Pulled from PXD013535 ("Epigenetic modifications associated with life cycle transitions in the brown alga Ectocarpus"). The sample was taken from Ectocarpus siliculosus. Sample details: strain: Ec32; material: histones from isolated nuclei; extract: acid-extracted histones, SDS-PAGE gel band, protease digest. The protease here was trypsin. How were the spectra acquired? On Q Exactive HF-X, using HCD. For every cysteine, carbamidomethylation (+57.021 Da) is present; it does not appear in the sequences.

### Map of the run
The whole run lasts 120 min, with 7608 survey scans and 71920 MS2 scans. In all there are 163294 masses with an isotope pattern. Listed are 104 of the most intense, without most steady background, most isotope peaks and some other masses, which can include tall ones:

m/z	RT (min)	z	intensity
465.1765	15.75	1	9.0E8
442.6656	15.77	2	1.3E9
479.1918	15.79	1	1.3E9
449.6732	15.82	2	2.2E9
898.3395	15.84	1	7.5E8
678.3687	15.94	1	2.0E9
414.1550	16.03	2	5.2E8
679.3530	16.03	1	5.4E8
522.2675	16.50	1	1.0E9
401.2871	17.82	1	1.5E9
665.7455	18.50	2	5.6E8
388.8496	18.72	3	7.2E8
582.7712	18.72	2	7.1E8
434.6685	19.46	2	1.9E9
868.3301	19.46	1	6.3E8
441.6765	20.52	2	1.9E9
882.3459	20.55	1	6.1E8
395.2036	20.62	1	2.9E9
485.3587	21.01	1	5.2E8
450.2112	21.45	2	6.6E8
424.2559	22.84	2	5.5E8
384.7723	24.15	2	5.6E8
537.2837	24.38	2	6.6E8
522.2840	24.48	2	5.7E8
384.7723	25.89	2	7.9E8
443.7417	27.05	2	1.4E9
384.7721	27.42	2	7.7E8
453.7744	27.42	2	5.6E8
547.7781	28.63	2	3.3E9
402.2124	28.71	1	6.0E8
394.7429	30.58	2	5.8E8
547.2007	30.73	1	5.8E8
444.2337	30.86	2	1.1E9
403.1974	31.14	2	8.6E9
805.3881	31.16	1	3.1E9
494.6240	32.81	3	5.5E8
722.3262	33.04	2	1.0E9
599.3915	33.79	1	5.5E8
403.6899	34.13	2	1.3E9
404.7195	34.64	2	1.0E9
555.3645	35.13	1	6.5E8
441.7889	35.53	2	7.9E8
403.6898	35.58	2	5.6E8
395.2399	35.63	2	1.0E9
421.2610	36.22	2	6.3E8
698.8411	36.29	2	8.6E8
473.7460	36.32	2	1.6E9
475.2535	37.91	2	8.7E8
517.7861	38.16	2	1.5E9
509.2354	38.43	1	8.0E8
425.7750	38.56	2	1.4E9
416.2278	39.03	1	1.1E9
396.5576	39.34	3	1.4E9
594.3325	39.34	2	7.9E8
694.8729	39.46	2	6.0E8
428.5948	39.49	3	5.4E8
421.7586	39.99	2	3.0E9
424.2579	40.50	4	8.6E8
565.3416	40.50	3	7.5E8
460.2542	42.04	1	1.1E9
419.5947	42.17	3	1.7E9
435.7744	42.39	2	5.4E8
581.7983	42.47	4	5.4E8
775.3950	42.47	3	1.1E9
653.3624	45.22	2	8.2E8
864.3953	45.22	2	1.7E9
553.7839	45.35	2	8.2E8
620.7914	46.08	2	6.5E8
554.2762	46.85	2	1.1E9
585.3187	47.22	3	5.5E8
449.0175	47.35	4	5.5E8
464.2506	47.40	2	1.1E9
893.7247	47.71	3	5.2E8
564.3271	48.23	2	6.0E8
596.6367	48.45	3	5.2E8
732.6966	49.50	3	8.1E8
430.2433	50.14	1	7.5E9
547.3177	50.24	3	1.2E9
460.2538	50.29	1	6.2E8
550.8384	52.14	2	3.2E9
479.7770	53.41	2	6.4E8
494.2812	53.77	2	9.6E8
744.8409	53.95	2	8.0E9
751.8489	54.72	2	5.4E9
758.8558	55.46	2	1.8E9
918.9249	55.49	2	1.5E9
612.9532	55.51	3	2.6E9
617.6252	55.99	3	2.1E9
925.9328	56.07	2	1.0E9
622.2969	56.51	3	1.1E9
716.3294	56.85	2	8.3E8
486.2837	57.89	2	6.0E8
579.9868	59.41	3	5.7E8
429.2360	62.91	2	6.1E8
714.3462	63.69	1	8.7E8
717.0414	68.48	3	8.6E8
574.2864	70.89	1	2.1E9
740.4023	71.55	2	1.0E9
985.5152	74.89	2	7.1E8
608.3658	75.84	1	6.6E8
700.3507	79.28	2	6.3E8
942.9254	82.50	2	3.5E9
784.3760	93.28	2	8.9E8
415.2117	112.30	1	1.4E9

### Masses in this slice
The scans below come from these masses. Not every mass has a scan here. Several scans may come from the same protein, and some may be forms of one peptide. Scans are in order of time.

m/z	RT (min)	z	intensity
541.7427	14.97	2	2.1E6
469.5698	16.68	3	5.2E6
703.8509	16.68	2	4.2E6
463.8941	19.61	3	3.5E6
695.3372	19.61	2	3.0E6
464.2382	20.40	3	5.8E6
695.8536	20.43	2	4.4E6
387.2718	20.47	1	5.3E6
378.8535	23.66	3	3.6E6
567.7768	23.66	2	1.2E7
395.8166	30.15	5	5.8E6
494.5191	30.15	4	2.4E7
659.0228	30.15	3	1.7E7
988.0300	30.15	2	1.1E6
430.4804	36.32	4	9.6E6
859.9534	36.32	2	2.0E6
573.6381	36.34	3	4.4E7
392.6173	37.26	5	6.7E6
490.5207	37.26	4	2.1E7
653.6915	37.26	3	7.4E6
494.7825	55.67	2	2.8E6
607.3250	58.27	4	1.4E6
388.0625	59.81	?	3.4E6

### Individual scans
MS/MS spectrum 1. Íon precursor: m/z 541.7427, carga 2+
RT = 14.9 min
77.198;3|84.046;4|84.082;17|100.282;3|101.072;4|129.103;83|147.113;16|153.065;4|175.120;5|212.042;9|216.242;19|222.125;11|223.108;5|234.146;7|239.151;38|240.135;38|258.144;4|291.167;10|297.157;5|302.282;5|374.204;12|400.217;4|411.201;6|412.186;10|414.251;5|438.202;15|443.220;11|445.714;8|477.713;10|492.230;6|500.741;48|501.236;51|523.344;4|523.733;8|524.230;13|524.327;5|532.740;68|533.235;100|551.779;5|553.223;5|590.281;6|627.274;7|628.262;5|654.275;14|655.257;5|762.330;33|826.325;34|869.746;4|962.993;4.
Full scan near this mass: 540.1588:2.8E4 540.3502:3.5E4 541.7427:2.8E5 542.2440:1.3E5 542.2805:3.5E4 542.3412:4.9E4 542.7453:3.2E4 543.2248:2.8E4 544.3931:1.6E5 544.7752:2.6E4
Matched peaks: 147.113 = y(1) +K, 234.146 = y(2) +S, 291.167 = y(3) +G, 438.202 = y(4) +M(ox), 553.223 = y(5) +D, 654.275 = y(6) +T, 826.325 = y(8) +GD, 477.713 = y(9) 2+ +K, 129.103 = y(1)-H2O, 374.204 = y(4)-CH4SO, 590.281 = y(6)-CH4SO, 762.330 = y(8)-CH4SO, 445.714 = y(9)-CH4SO 2+, 239.151 = b(2)-H2O, 240.135 = b(2)-NH3, 297.157 = b(3)-NH3, 411.201 = b(4)-H2O, 412.186 = b(4)-NH3, 627.274 = b(6)-H2O, 628.262 = b(6)-NH3, 101.072 = a(1), 532.740 = precursor-H2O 2+, 533.235 = precursor-NH3 2+, 84.046 = immonium Q-NH3, 84.082 = immonium K-NH3
ID: QKGDTDM(ox)GSK
ID confidence: 99%
Source protein: Manganese stabilising protein (PsbO, D8LG03)

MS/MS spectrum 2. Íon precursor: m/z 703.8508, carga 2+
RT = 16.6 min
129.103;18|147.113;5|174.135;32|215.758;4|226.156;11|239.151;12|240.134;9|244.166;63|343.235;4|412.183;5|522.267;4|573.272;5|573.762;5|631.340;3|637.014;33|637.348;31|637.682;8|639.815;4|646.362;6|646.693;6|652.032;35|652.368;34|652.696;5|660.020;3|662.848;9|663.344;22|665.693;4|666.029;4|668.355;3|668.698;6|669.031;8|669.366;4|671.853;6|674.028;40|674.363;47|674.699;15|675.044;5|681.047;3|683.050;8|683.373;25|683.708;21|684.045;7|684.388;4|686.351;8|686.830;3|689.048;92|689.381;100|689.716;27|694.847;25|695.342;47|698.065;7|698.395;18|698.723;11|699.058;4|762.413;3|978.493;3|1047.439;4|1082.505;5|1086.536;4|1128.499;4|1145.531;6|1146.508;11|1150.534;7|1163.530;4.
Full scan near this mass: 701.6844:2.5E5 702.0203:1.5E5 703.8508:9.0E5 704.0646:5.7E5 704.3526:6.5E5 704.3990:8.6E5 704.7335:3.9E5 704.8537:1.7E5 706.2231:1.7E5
Compared with scan 1, this peptide measures about 324.22 Da heavier. The peaks in common include scan 1's y(1). Moved by the same mass, divided by the ion's charge: that scan's y(4) to 762.413 (y(7) here), y(6) to 978.493 (y(9) here), y(8) to 1150.534 (y(11) here), y(9) 2+ to 639.815 (y(12) 2+ here).
Matched peaks: 147.113 = y(1) +K, 244.166 = y(2) +P, 343.235 = y(3) +V, 762.413 = y(7), 978.493 = y(9) +TD, 1150.534 = y(11) +GD, 639.815 = y(12) 2+ +K, 1163.530 = b(11), 129.103 = y(1)-H2O, 226.156 = y(2)-H2O, 1086.536 = y(11)-CH4SO, 239.151 = b(2)-H2O, 240.134 = b(2)-NH3, 412.183 = b(4)-NH3, 1047.439 = b(10)-NH3, 1145.531 = b(11)-H2O, 1146.508 = b(11)-NH3, 573.272 = b(11)-H2O 2+, 573.762 = b(11)-NH3 2+, 671.853 = precursor-CH4SO 2+, 694.847 = precursor-H2O 2+, 695.342 = precursor-NH3 2+
ID: QKGDTDM(ox)GSKVPK
ID confidence: 99%
Source protein: Manganese stabilising protein (PsbO, D8LG03)

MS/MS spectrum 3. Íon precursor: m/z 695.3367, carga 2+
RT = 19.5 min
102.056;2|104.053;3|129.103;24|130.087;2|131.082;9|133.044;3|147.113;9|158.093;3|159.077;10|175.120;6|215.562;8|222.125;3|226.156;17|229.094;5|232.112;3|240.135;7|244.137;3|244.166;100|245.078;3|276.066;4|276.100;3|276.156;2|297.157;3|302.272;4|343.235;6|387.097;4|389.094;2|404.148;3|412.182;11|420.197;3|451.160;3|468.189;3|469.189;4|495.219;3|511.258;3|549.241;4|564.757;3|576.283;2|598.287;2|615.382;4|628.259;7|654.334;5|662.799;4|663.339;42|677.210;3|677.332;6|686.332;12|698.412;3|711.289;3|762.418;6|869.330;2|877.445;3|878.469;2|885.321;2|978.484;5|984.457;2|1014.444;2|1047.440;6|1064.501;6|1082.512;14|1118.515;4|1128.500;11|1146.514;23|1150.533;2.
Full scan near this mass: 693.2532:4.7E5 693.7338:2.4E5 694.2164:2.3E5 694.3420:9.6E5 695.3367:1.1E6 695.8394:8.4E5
Compared with scan 2, the neutral mass is about 17.03 Da lighter. Shared peaks include scan 2's y(1), y(2), y(3), y(7), y(9) and y(11). Shifted by that mass: scan 2's b(11) to 1146.514.
Matched peaks: 147.113 = y(1) +K, 244.166 = y(2) +P, 343.235 = y(3) +V, 615.382 = y(6) +GSK, 762.418 = y(7) +M(ox), 877.445 = y(8) +D, 978.484 = y(9) +T, 1150.533 = y(11) +GD, 240.135 = b(2) +(pyro)-QK, 297.157 = b(3) +G, 412.182 = b(4) +D, 628.259 = b(6) +TD, 1047.440 = b(10), 1146.514 = b(11) +V, 129.103 = y(1)-H2O, 130.087 = y(1)-NH3, 226.156 = y(2)-H2O, 222.125 = b(2)-H2O, 495.219 = b(5)-H2O, 1082.512 = b(11)-CH4SO, 1128.500 = b(11)-H2O, 564.757 = b(11)-H2O 2+, 1118.515 = a(11), 663.339 = precursor-CH4SO 2+, 686.332 = precursor-H2O 2+, 104.053 = immonium M
ID: (pyro)-QKGDTDM(ox)GSKVPK
ID confidence: 99%
Source protein: Manganese stabilising protein (PsbO, D8LG03)

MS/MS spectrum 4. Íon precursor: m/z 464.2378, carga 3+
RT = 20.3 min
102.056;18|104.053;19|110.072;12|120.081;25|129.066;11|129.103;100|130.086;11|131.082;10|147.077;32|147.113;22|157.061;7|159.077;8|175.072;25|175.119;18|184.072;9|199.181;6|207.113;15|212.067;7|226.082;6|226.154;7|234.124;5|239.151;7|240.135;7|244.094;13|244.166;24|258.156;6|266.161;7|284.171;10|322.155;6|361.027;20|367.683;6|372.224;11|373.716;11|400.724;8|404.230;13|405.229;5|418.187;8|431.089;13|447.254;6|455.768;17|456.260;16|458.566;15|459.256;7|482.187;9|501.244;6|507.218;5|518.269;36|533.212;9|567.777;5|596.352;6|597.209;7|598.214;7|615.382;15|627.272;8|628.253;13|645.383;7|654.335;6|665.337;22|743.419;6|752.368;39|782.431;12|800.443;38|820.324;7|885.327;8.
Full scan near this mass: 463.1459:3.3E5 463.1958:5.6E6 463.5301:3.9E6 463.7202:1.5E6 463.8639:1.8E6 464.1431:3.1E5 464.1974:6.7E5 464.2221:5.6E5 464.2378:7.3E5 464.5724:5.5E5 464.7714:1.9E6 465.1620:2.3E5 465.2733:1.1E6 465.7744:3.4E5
Compared with scan 3, this peptide measures about 1.03 Da heavier. Shared peaks include scan 3's y(1), y(2) and y(6).
Matched peaks: 147.113 = y(1) +K, 244.166 = y(2) +P, 615.382 = y(6), 373.716 = y(7) 2+ +M, 567.777 = y(11) 2+, 129.103 = y(1)-H2O, 130.086 = y(1)-NH3, 226.154 = y(2)-H2O, 239.151 = b(2)-H2O, 240.135 = b(2)-NH3, 120.081 = b(2)-H2O 2+, 627.272 = b(6)-H2O, 628.253 = b(6)-NH3, 458.566 = precursor-NH3 3+, 372.224 = internal GSKV, 104.053 = immonium M
ID: QKGDTDMGSKVPK
ID confidence: 90%
Source protein: Manganese stabilising protein (PsbO, D8LG03)

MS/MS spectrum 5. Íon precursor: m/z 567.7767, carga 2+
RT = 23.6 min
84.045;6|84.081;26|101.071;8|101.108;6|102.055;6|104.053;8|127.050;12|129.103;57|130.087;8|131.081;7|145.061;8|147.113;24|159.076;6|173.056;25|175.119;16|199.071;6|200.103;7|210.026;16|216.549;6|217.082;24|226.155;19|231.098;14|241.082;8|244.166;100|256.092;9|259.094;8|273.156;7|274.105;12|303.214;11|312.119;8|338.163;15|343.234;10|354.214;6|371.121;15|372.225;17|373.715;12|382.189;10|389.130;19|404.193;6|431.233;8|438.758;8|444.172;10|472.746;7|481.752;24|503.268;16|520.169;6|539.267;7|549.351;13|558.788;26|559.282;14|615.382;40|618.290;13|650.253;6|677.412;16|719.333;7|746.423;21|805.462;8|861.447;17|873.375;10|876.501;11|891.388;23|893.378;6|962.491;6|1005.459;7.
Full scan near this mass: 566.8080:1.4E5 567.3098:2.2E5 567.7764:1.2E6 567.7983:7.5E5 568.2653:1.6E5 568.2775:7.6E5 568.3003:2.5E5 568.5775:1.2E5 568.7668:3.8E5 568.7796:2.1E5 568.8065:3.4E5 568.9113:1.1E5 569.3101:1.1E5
Against scan 4, this peptide measures about 256.15 Da lighter. Shared peaks include scan 4's y(1), y(2), y(6) and y(7) 2+.
Matched peaks: 147.113 = y(1) +K, 244.166 = y(2) +P, 343.234 = y(3) +V, 615.382 = y(6) +GSK, 746.423 = y(7) +M, 373.715 = y(7) 2+, 861.447 = y(8) +D, 431.233 = y(8) 2+, 962.491 = y(9) +T, 481.752 = y(9) 2+, 539.267 = y(10) 2+ +D, 173.056 = b(2) +GD, 274.105 = b(3) +T, 389.130 = b(4) +D, 520.169 = b(5) +M, 891.388 = b(9), 129.103 = y(1)-H2O, 130.087 = y(1)-NH3, 226.155 = y(2)-H2O, 472.746 = y(9)-H2O 2+, 256.092 = b(3)-H2O, 371.121 = b(4)-H2O, 873.375 = b(9)-H2O, 145.061 = a(2), 199.071 = internal DT-H2O, 217.082 = internal DT, 273.156 = internal GSK, 372.225 = internal GSKV, 404.193 = internal MGSK, 84.081 = immonium K-NH3, 101.108 = immonium K, 104.053 = immonium M
ID: GDTDMGSKVPK
ID confidence: 99%
Source protein: Manganese stabilising protein (PsbO, D8LG03)

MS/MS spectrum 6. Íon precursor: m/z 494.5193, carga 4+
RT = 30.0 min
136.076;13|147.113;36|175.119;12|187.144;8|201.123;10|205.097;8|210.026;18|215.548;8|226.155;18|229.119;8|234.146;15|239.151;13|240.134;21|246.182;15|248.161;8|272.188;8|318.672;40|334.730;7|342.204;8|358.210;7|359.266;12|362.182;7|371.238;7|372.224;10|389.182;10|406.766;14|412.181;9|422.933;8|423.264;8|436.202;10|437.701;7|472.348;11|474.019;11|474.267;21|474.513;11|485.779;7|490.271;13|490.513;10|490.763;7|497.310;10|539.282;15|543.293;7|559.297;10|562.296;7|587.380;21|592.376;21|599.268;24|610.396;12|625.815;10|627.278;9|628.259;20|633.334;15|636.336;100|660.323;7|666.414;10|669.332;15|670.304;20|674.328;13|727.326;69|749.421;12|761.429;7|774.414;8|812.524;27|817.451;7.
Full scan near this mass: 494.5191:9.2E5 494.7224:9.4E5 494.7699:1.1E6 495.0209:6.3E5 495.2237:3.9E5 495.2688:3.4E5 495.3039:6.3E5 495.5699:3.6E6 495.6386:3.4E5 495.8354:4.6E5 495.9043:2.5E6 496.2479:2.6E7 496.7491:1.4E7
Matched peaks: 147.113 = y(1) +K, 246.182 = y(2) +V, 359.266 = y(3) +L, 472.348 = y(4) +I, 587.380 = y(5) +D, 812.524 = y(7) +PK, 406.766 = y(7) 2+, 592.376 = y(11) 2+, 239.151 = b(2)-H2O, 240.134 = b(2)-NH3, 412.181 = b(4)-NH3, 627.278 = b(6)-H2O, 628.259 = b(6)-NH3, 342.204 = internal DIL, 372.224 = internal GSKV
ID: QKGDTDM(ox)GSKVPKDILVK
ID confidence: 90%
Source protein: Manganese stabilising protein (PsbO, D8LG03)
Likely also present: GGFGAYSDSK, charge 2, m/z 494.72; its peaks: 234.146 = y(2), 436.202 = y(4), 599.268 = y(5), 670.304 = y(6), 727.326 = y(7)

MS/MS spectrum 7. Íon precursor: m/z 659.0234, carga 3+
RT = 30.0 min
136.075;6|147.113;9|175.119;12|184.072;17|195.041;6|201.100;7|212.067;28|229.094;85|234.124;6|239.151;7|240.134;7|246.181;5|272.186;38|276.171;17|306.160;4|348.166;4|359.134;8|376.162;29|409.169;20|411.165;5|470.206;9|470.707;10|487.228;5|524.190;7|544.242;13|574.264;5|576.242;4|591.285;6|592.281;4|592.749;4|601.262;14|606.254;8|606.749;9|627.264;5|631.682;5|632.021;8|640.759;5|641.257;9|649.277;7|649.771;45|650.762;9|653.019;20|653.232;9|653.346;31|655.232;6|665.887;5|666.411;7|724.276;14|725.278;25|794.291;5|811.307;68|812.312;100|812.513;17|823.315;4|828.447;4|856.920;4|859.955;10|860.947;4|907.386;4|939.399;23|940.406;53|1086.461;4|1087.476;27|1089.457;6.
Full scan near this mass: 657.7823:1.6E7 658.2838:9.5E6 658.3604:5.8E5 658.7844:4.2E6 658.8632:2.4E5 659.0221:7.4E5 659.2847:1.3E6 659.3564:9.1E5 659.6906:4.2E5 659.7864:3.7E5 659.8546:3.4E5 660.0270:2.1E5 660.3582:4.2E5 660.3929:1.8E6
Same neutral mass as scan 6, in a different charge state and at about the same time. Shared peaks include that scan's y(1), y(2) and y(7).
Matched peaks: 147.113 = y(1) +K, 246.181 = y(2) +V, 812.513 = y(7), 665.887 = y(12) 2+, 859.955 = y(16) 2+, 239.151 = b(2)-H2O, 240.134 = b(2)-NH3, 627.264 = b(6)-H2O, 856.920 = b(16)-NH3 2+, 653.019 = precursor-H2O 3+, 653.346 = precursor-NH3 3+
ID: QKGDTDM(ox)GSKVPKDILVK
ID confidence: 90%
Source protein: Manganese stabilising protein (PsbO, D8LG03)

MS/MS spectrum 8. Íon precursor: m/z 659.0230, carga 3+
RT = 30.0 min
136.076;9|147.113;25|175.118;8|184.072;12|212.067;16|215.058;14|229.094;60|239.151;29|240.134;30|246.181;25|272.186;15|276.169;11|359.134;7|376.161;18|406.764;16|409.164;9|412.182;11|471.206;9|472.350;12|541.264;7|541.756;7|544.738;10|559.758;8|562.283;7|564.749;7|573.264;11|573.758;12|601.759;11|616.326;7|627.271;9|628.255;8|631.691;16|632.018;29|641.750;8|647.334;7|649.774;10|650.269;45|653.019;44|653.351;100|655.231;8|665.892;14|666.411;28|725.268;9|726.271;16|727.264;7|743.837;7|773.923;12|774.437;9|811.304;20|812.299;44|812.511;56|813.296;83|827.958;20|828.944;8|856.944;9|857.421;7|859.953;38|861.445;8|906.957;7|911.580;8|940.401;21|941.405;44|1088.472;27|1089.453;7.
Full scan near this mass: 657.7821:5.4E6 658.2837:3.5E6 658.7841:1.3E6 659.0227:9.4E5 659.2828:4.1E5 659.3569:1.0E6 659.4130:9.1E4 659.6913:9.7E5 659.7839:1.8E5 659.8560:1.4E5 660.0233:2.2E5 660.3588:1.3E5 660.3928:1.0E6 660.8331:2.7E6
The same neutral mass as scan 6, in a different charge state and at about the same time. Shared peaks include scan 6's y(1), y(2), y(4), y(7) and y(7) 2+.
Matched peaks: 147.113 = y(1) +K, 246.181 = y(2) +V, 472.350 = y(4) +IL, 812.511 = y(7) +PKD, 406.764 = y(7) 2+, 911.580 = y(8) +V, 665.892 = y(12) 2+, 773.923 = y(14) 2+ +TD, 859.953 = y(16) 2+ +GD, 827.958 = y(16)-CH4SO 2+, 239.151 = b(2)-H2O, 240.134 = b(2)-NH3, 412.182 = b(4)-NH3, 627.271 = b(6)-H2O, 628.255 = b(6)-NH3, 573.264 = b(11)-H2O 2+, 573.758 = b(11)-NH3 2+, 743.837 = b(14)-NH3 2+, 653.019 = precursor-H2O 3+, 653.351 = precursor-NH3 3+
ID: QKGDTDM(ox)GSKVPKDILVK
ID confidence: 90%
Source protein: Manganese stabilising protein (PsbO, D8LG03)

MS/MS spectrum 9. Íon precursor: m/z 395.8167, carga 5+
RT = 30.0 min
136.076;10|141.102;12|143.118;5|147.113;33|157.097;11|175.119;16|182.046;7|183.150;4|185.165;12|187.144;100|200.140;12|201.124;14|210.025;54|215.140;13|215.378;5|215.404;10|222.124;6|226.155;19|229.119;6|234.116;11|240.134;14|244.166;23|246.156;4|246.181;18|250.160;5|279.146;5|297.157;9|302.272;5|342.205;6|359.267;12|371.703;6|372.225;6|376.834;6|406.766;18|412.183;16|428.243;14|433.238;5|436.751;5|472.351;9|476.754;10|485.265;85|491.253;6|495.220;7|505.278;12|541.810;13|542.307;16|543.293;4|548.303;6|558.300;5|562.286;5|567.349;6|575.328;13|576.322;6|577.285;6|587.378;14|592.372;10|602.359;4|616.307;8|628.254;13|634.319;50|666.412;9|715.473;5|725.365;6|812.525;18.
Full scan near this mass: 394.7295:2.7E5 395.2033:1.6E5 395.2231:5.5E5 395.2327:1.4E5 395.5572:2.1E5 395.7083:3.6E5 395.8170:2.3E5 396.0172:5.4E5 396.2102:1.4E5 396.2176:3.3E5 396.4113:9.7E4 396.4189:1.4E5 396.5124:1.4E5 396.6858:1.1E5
The same neutral mass as scan 8, in a different charge state and at about the same time. Recurring here: that scan's y(1), y(2), y(4), y(7) and y(7) 2+.
Matched peaks: 147.113 = y(1) +K, 246.181 = y(2) +V, 359.267 = y(3) +L, 472.351 = y(4) +I, 587.378 = y(5) +D, 715.473 = y(6) +K, 812.525 = y(7) +P, 406.766 = y(7) 2+, 592.372 = y(11) 2+, 240.134 = b(2)-NH3, 297.157 = b(3)-NH3, 412.183 = b(4)-NH3, 628.254 = b(6)-NH3, 342.205 = internal DIL, 372.225 = internal GSKV, 567.349 = internal PKDIL
ID: QKGDTDM(ox)GSKVPKDILVK
ID confidence: 90%
Source protein: Manganese stabilising protein (PsbO, D8LG03)

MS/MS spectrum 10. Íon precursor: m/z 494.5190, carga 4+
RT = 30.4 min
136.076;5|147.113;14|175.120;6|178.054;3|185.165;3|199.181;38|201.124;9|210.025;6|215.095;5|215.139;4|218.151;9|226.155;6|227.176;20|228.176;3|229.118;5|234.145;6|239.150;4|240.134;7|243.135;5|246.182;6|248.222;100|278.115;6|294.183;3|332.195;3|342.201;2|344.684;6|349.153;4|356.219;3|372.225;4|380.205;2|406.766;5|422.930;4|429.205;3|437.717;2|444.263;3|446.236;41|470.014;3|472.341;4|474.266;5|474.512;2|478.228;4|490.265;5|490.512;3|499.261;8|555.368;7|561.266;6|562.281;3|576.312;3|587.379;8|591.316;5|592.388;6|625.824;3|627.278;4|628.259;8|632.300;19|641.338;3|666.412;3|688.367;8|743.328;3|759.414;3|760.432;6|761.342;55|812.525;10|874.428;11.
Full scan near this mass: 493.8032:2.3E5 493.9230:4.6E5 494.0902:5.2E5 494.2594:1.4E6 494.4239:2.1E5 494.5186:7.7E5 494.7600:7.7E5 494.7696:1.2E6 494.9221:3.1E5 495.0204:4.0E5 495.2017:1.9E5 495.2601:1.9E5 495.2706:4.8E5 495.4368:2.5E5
Same neutral mass as scan 9, in a different charge state and at about the same time. Recurring here: scan 9's y(1), y(2), y(5), y(7) and y(7) 2+.
Matched peaks: 147.113 = y(1) +K, 246.182 = y(2) +V, 587.379 = y(5) +DIL, 812.525 = y(7) +PK, 406.766 = y(7) 2+, 444.263 = y(12) 3+, 429.205 = b(4), 239.150 = b(2)-H2O, 240.134 = b(2)-NH3, 627.278 = b(6)-H2O, 628.259 = b(6)-NH3, 490.265 = precursor-NH3 4+, 490.512 = precursor-NH3 4+ isotope
ID: QKGDTDM(ox)GSKVPKDILVK
ID confidence: 90%
Source protein: Manganese stabilising protein (PsbO, D8LG03)

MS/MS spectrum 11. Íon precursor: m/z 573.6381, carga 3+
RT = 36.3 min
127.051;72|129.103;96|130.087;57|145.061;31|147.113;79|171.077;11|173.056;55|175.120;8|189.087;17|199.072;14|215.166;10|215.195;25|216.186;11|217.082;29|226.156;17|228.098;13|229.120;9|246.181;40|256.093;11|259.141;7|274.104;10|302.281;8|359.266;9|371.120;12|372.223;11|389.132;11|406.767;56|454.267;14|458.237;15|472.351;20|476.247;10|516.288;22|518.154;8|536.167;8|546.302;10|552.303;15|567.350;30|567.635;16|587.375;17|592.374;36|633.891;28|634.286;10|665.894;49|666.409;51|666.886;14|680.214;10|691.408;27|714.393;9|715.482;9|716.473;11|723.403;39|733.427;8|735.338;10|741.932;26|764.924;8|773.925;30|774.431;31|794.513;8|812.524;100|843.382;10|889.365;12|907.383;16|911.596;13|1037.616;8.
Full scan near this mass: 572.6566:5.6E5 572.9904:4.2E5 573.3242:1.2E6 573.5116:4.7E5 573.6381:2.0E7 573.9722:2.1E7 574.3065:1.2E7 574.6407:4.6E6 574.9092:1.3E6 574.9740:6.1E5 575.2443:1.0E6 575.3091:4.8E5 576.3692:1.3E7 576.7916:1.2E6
Against scan 10, the neutral mass is about 256.15 Da lighter. Recurring here: scan 10's y(1), y(2), y(5), y(7) and y(7) 2+. Shifted by that mass: that scan's b(4) to 173.056 (b(2) here).
Matched peaks: 147.113 = y(1) +K, 246.181 = y(2) +V, 359.266 = y(3) +L, 472.351 = y(4) +I, 587.375 = y(5) +D, 812.524 = y(7) +PK, 406.767 = y(7) 2+, 911.596 = y(8) +V, 592.374 = y(11) 2+ +GSK, 665.894 = y(12) 2+ +M(ox), 723.403 = y(13) 2+ +D, 773.925 = y(14) 2+ +T, 516.288 = y(14) 3+, 173.056 = b(2) +GD, 274.104 = b(3) +T, 389.132 = b(4) +D, 536.167 = b(5) +M(ox), 680.214 = b(7) +GS, 907.383 = b(9) +KV, 129.103 = y(1)-H2O, 130.087 = y(1)-NH3, 794.513 = y(7)-H2O, 633.891 = y(12)-CH4SO 2+, 691.408 = y(13)-CH4SO 2+, 714.393 = y(13)-H2O 2+, 741.932 = y(14)-CH4SO 2+, 764.924 = y(14)-H2O 2+, 256.093 = b(3)-H2O, 371.120 = b(4)-H2O, 518.154 = b(5)-H2O, 843.382 = b(9)-CH4SO, 889.365 = b(9)-H2O, 145.061 = a(2), 552.303 = precursor-CH4SO 3+, 567.635 = precursor-H2O 3+, 189.087 = internal DT-CO, 199.072 = internal DT-H2O, 217.082 = internal DT, 226.156 = internal PK, 229.120 = internal DI, 372.223 = internal GSKV, 454.267 = internal PKDI, 567.350 = internal PKDIL, 774.431 = y(14) 2+ isotope
ID: GDTDM(ox)GSKVPKDILVK
ID confidence: 99%
Source protein: Manganese stabilising protein (PsbO, D8LG03)

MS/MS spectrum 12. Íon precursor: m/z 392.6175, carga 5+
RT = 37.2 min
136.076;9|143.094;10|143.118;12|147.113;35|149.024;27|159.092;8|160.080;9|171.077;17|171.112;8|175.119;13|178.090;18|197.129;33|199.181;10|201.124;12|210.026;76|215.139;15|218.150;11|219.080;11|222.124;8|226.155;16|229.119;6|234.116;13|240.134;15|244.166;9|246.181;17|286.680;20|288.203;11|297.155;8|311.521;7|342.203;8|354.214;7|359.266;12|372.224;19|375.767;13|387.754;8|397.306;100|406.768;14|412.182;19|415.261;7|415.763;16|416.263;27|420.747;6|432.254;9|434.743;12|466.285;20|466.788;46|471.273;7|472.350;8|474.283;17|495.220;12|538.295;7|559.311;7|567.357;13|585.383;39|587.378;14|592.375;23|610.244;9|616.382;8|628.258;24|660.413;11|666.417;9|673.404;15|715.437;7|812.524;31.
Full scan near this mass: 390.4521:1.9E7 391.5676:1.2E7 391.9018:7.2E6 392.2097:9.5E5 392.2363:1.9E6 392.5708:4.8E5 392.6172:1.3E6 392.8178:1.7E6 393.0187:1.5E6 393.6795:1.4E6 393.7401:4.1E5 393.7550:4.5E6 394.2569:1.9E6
Relative to scan 10, this peptide measures about 16.00 Da lighter. Shared peaks include that scan's y(1), y(2), y(5), y(7) and y(7) 2+.
Matched peaks: 147.113 = y(1) +K, 246.181 = y(2) +V, 359.266 = y(3) +L, 472.350 = y(4) +I, 587.378 = y(5) +D, 812.524 = y(7) +PK, 406.768 = y(7) 2+, 592.375 = y(11) 2+, 240.134 = b(2)-NH3, 297.155 = b(3)-NH3, 412.182 = b(4)-NH3, 628.258 = b(6)-NH3, 342.203 = internal DIL, 372.224 = internal GSKV, 666.417 = internal PKDILV
ID: QKGDTDMGSKVPKDILVK
ID confidence: 90%
Source protein: Manganese stabilising protein (PsbO, D8LG03)

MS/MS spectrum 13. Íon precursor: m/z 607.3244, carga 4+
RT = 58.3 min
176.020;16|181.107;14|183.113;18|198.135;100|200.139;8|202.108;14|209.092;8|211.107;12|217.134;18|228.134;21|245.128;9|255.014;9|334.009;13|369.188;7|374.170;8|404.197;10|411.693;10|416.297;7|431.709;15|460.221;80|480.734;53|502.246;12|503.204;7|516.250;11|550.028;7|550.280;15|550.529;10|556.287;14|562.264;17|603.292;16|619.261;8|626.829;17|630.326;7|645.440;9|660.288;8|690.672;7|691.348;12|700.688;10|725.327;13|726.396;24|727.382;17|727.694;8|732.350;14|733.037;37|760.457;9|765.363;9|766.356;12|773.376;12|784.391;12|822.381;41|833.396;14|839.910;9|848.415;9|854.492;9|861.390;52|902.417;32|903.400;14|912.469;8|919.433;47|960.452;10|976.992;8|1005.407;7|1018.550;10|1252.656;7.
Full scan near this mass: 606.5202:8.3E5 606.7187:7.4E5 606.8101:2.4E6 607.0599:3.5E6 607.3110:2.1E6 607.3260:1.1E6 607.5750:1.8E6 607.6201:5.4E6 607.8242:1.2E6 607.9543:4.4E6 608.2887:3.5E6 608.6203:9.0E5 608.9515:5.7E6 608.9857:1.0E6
Matched peaks: 556.287 = y(4), 726.396 = y(6) +GI, 854.492 = y(7) +K, 760.457 = y(13) 2+
ID: GDTDM(ox)GSKVPKDILVKGIFYAR
ID confidence: 60%
Also possible: none of these, 40%
Source protein: Manganese stabilising protein (PsbO, D8LG03), if the peptide is right
Likely also present: INPFEKQWESFDEETKLRK, charge 4, m/z 606.81; its peaks: 228.134 = b(2), 416.297 = y(3), 645.440 = y(5), 1018.550 = y(8), 1252.656 = y(10)

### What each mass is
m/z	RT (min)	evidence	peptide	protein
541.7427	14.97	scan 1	QKGDTDM(ox)GSK	PsbO
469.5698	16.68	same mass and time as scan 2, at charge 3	QKGDTDM(ox)GSKVPK	PsbO
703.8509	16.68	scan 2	QKGDTDM(ox)GSKVPK	PsbO
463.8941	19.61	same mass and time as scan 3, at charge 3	(pyro)-QKGDTDM(ox)GSKVPK	PsbO
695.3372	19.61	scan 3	(pyro)-QKGDTDM(ox)GSKVPK	PsbO
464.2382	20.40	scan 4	QKGDTDMGSKVPK	PsbO
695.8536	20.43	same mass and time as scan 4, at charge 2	QKGDTDMGSKVPK	PsbO
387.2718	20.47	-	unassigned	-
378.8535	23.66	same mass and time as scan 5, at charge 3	GDTDMGSKVPK	PsbO
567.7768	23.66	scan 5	GDTDMGSKVPK	PsbO
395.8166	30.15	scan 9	QKGDTDM(ox)GSKVPKDILVK	PsbO
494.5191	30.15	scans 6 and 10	QKGDTDM(ox)GSKVPKDILVK	PsbO
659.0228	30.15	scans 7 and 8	QKGDTDM(ox)GSKVPKDILVK	PsbO
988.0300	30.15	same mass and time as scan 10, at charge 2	QKGDTDM(ox)GSKVPKDILVK	PsbO
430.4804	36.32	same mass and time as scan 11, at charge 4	GDTDM(ox)GSKVPKDILVK	PsbO
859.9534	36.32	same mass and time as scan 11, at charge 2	GDTDM(ox)GSKVPKDILVK	PsbO
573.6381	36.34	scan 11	GDTDM(ox)GSKVPKDILVK	PsbO
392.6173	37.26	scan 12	QKGDTDMGSKVPKDILVK	PsbO
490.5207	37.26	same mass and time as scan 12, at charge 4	QKGDTDMGSKVPKDILVK	PsbO
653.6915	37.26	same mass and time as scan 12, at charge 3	QKGDTDMGSKVPKDILVK	PsbO
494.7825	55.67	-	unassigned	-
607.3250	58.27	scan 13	GDTDM(ox)GSKVPKDILVKGIFYAR (uncertain)	PsbO, if the peptide is right
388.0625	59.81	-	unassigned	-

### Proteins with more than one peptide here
- Scans 1, 2, 3, 4, 5, 6, 7, 8, 9, 10, 11 and 12: 5 peptides of Manganese stabilising protein (PsbO, D8LG03). These scans cover residues 300-317 of its 325 residues. Scan 13 may belong here too.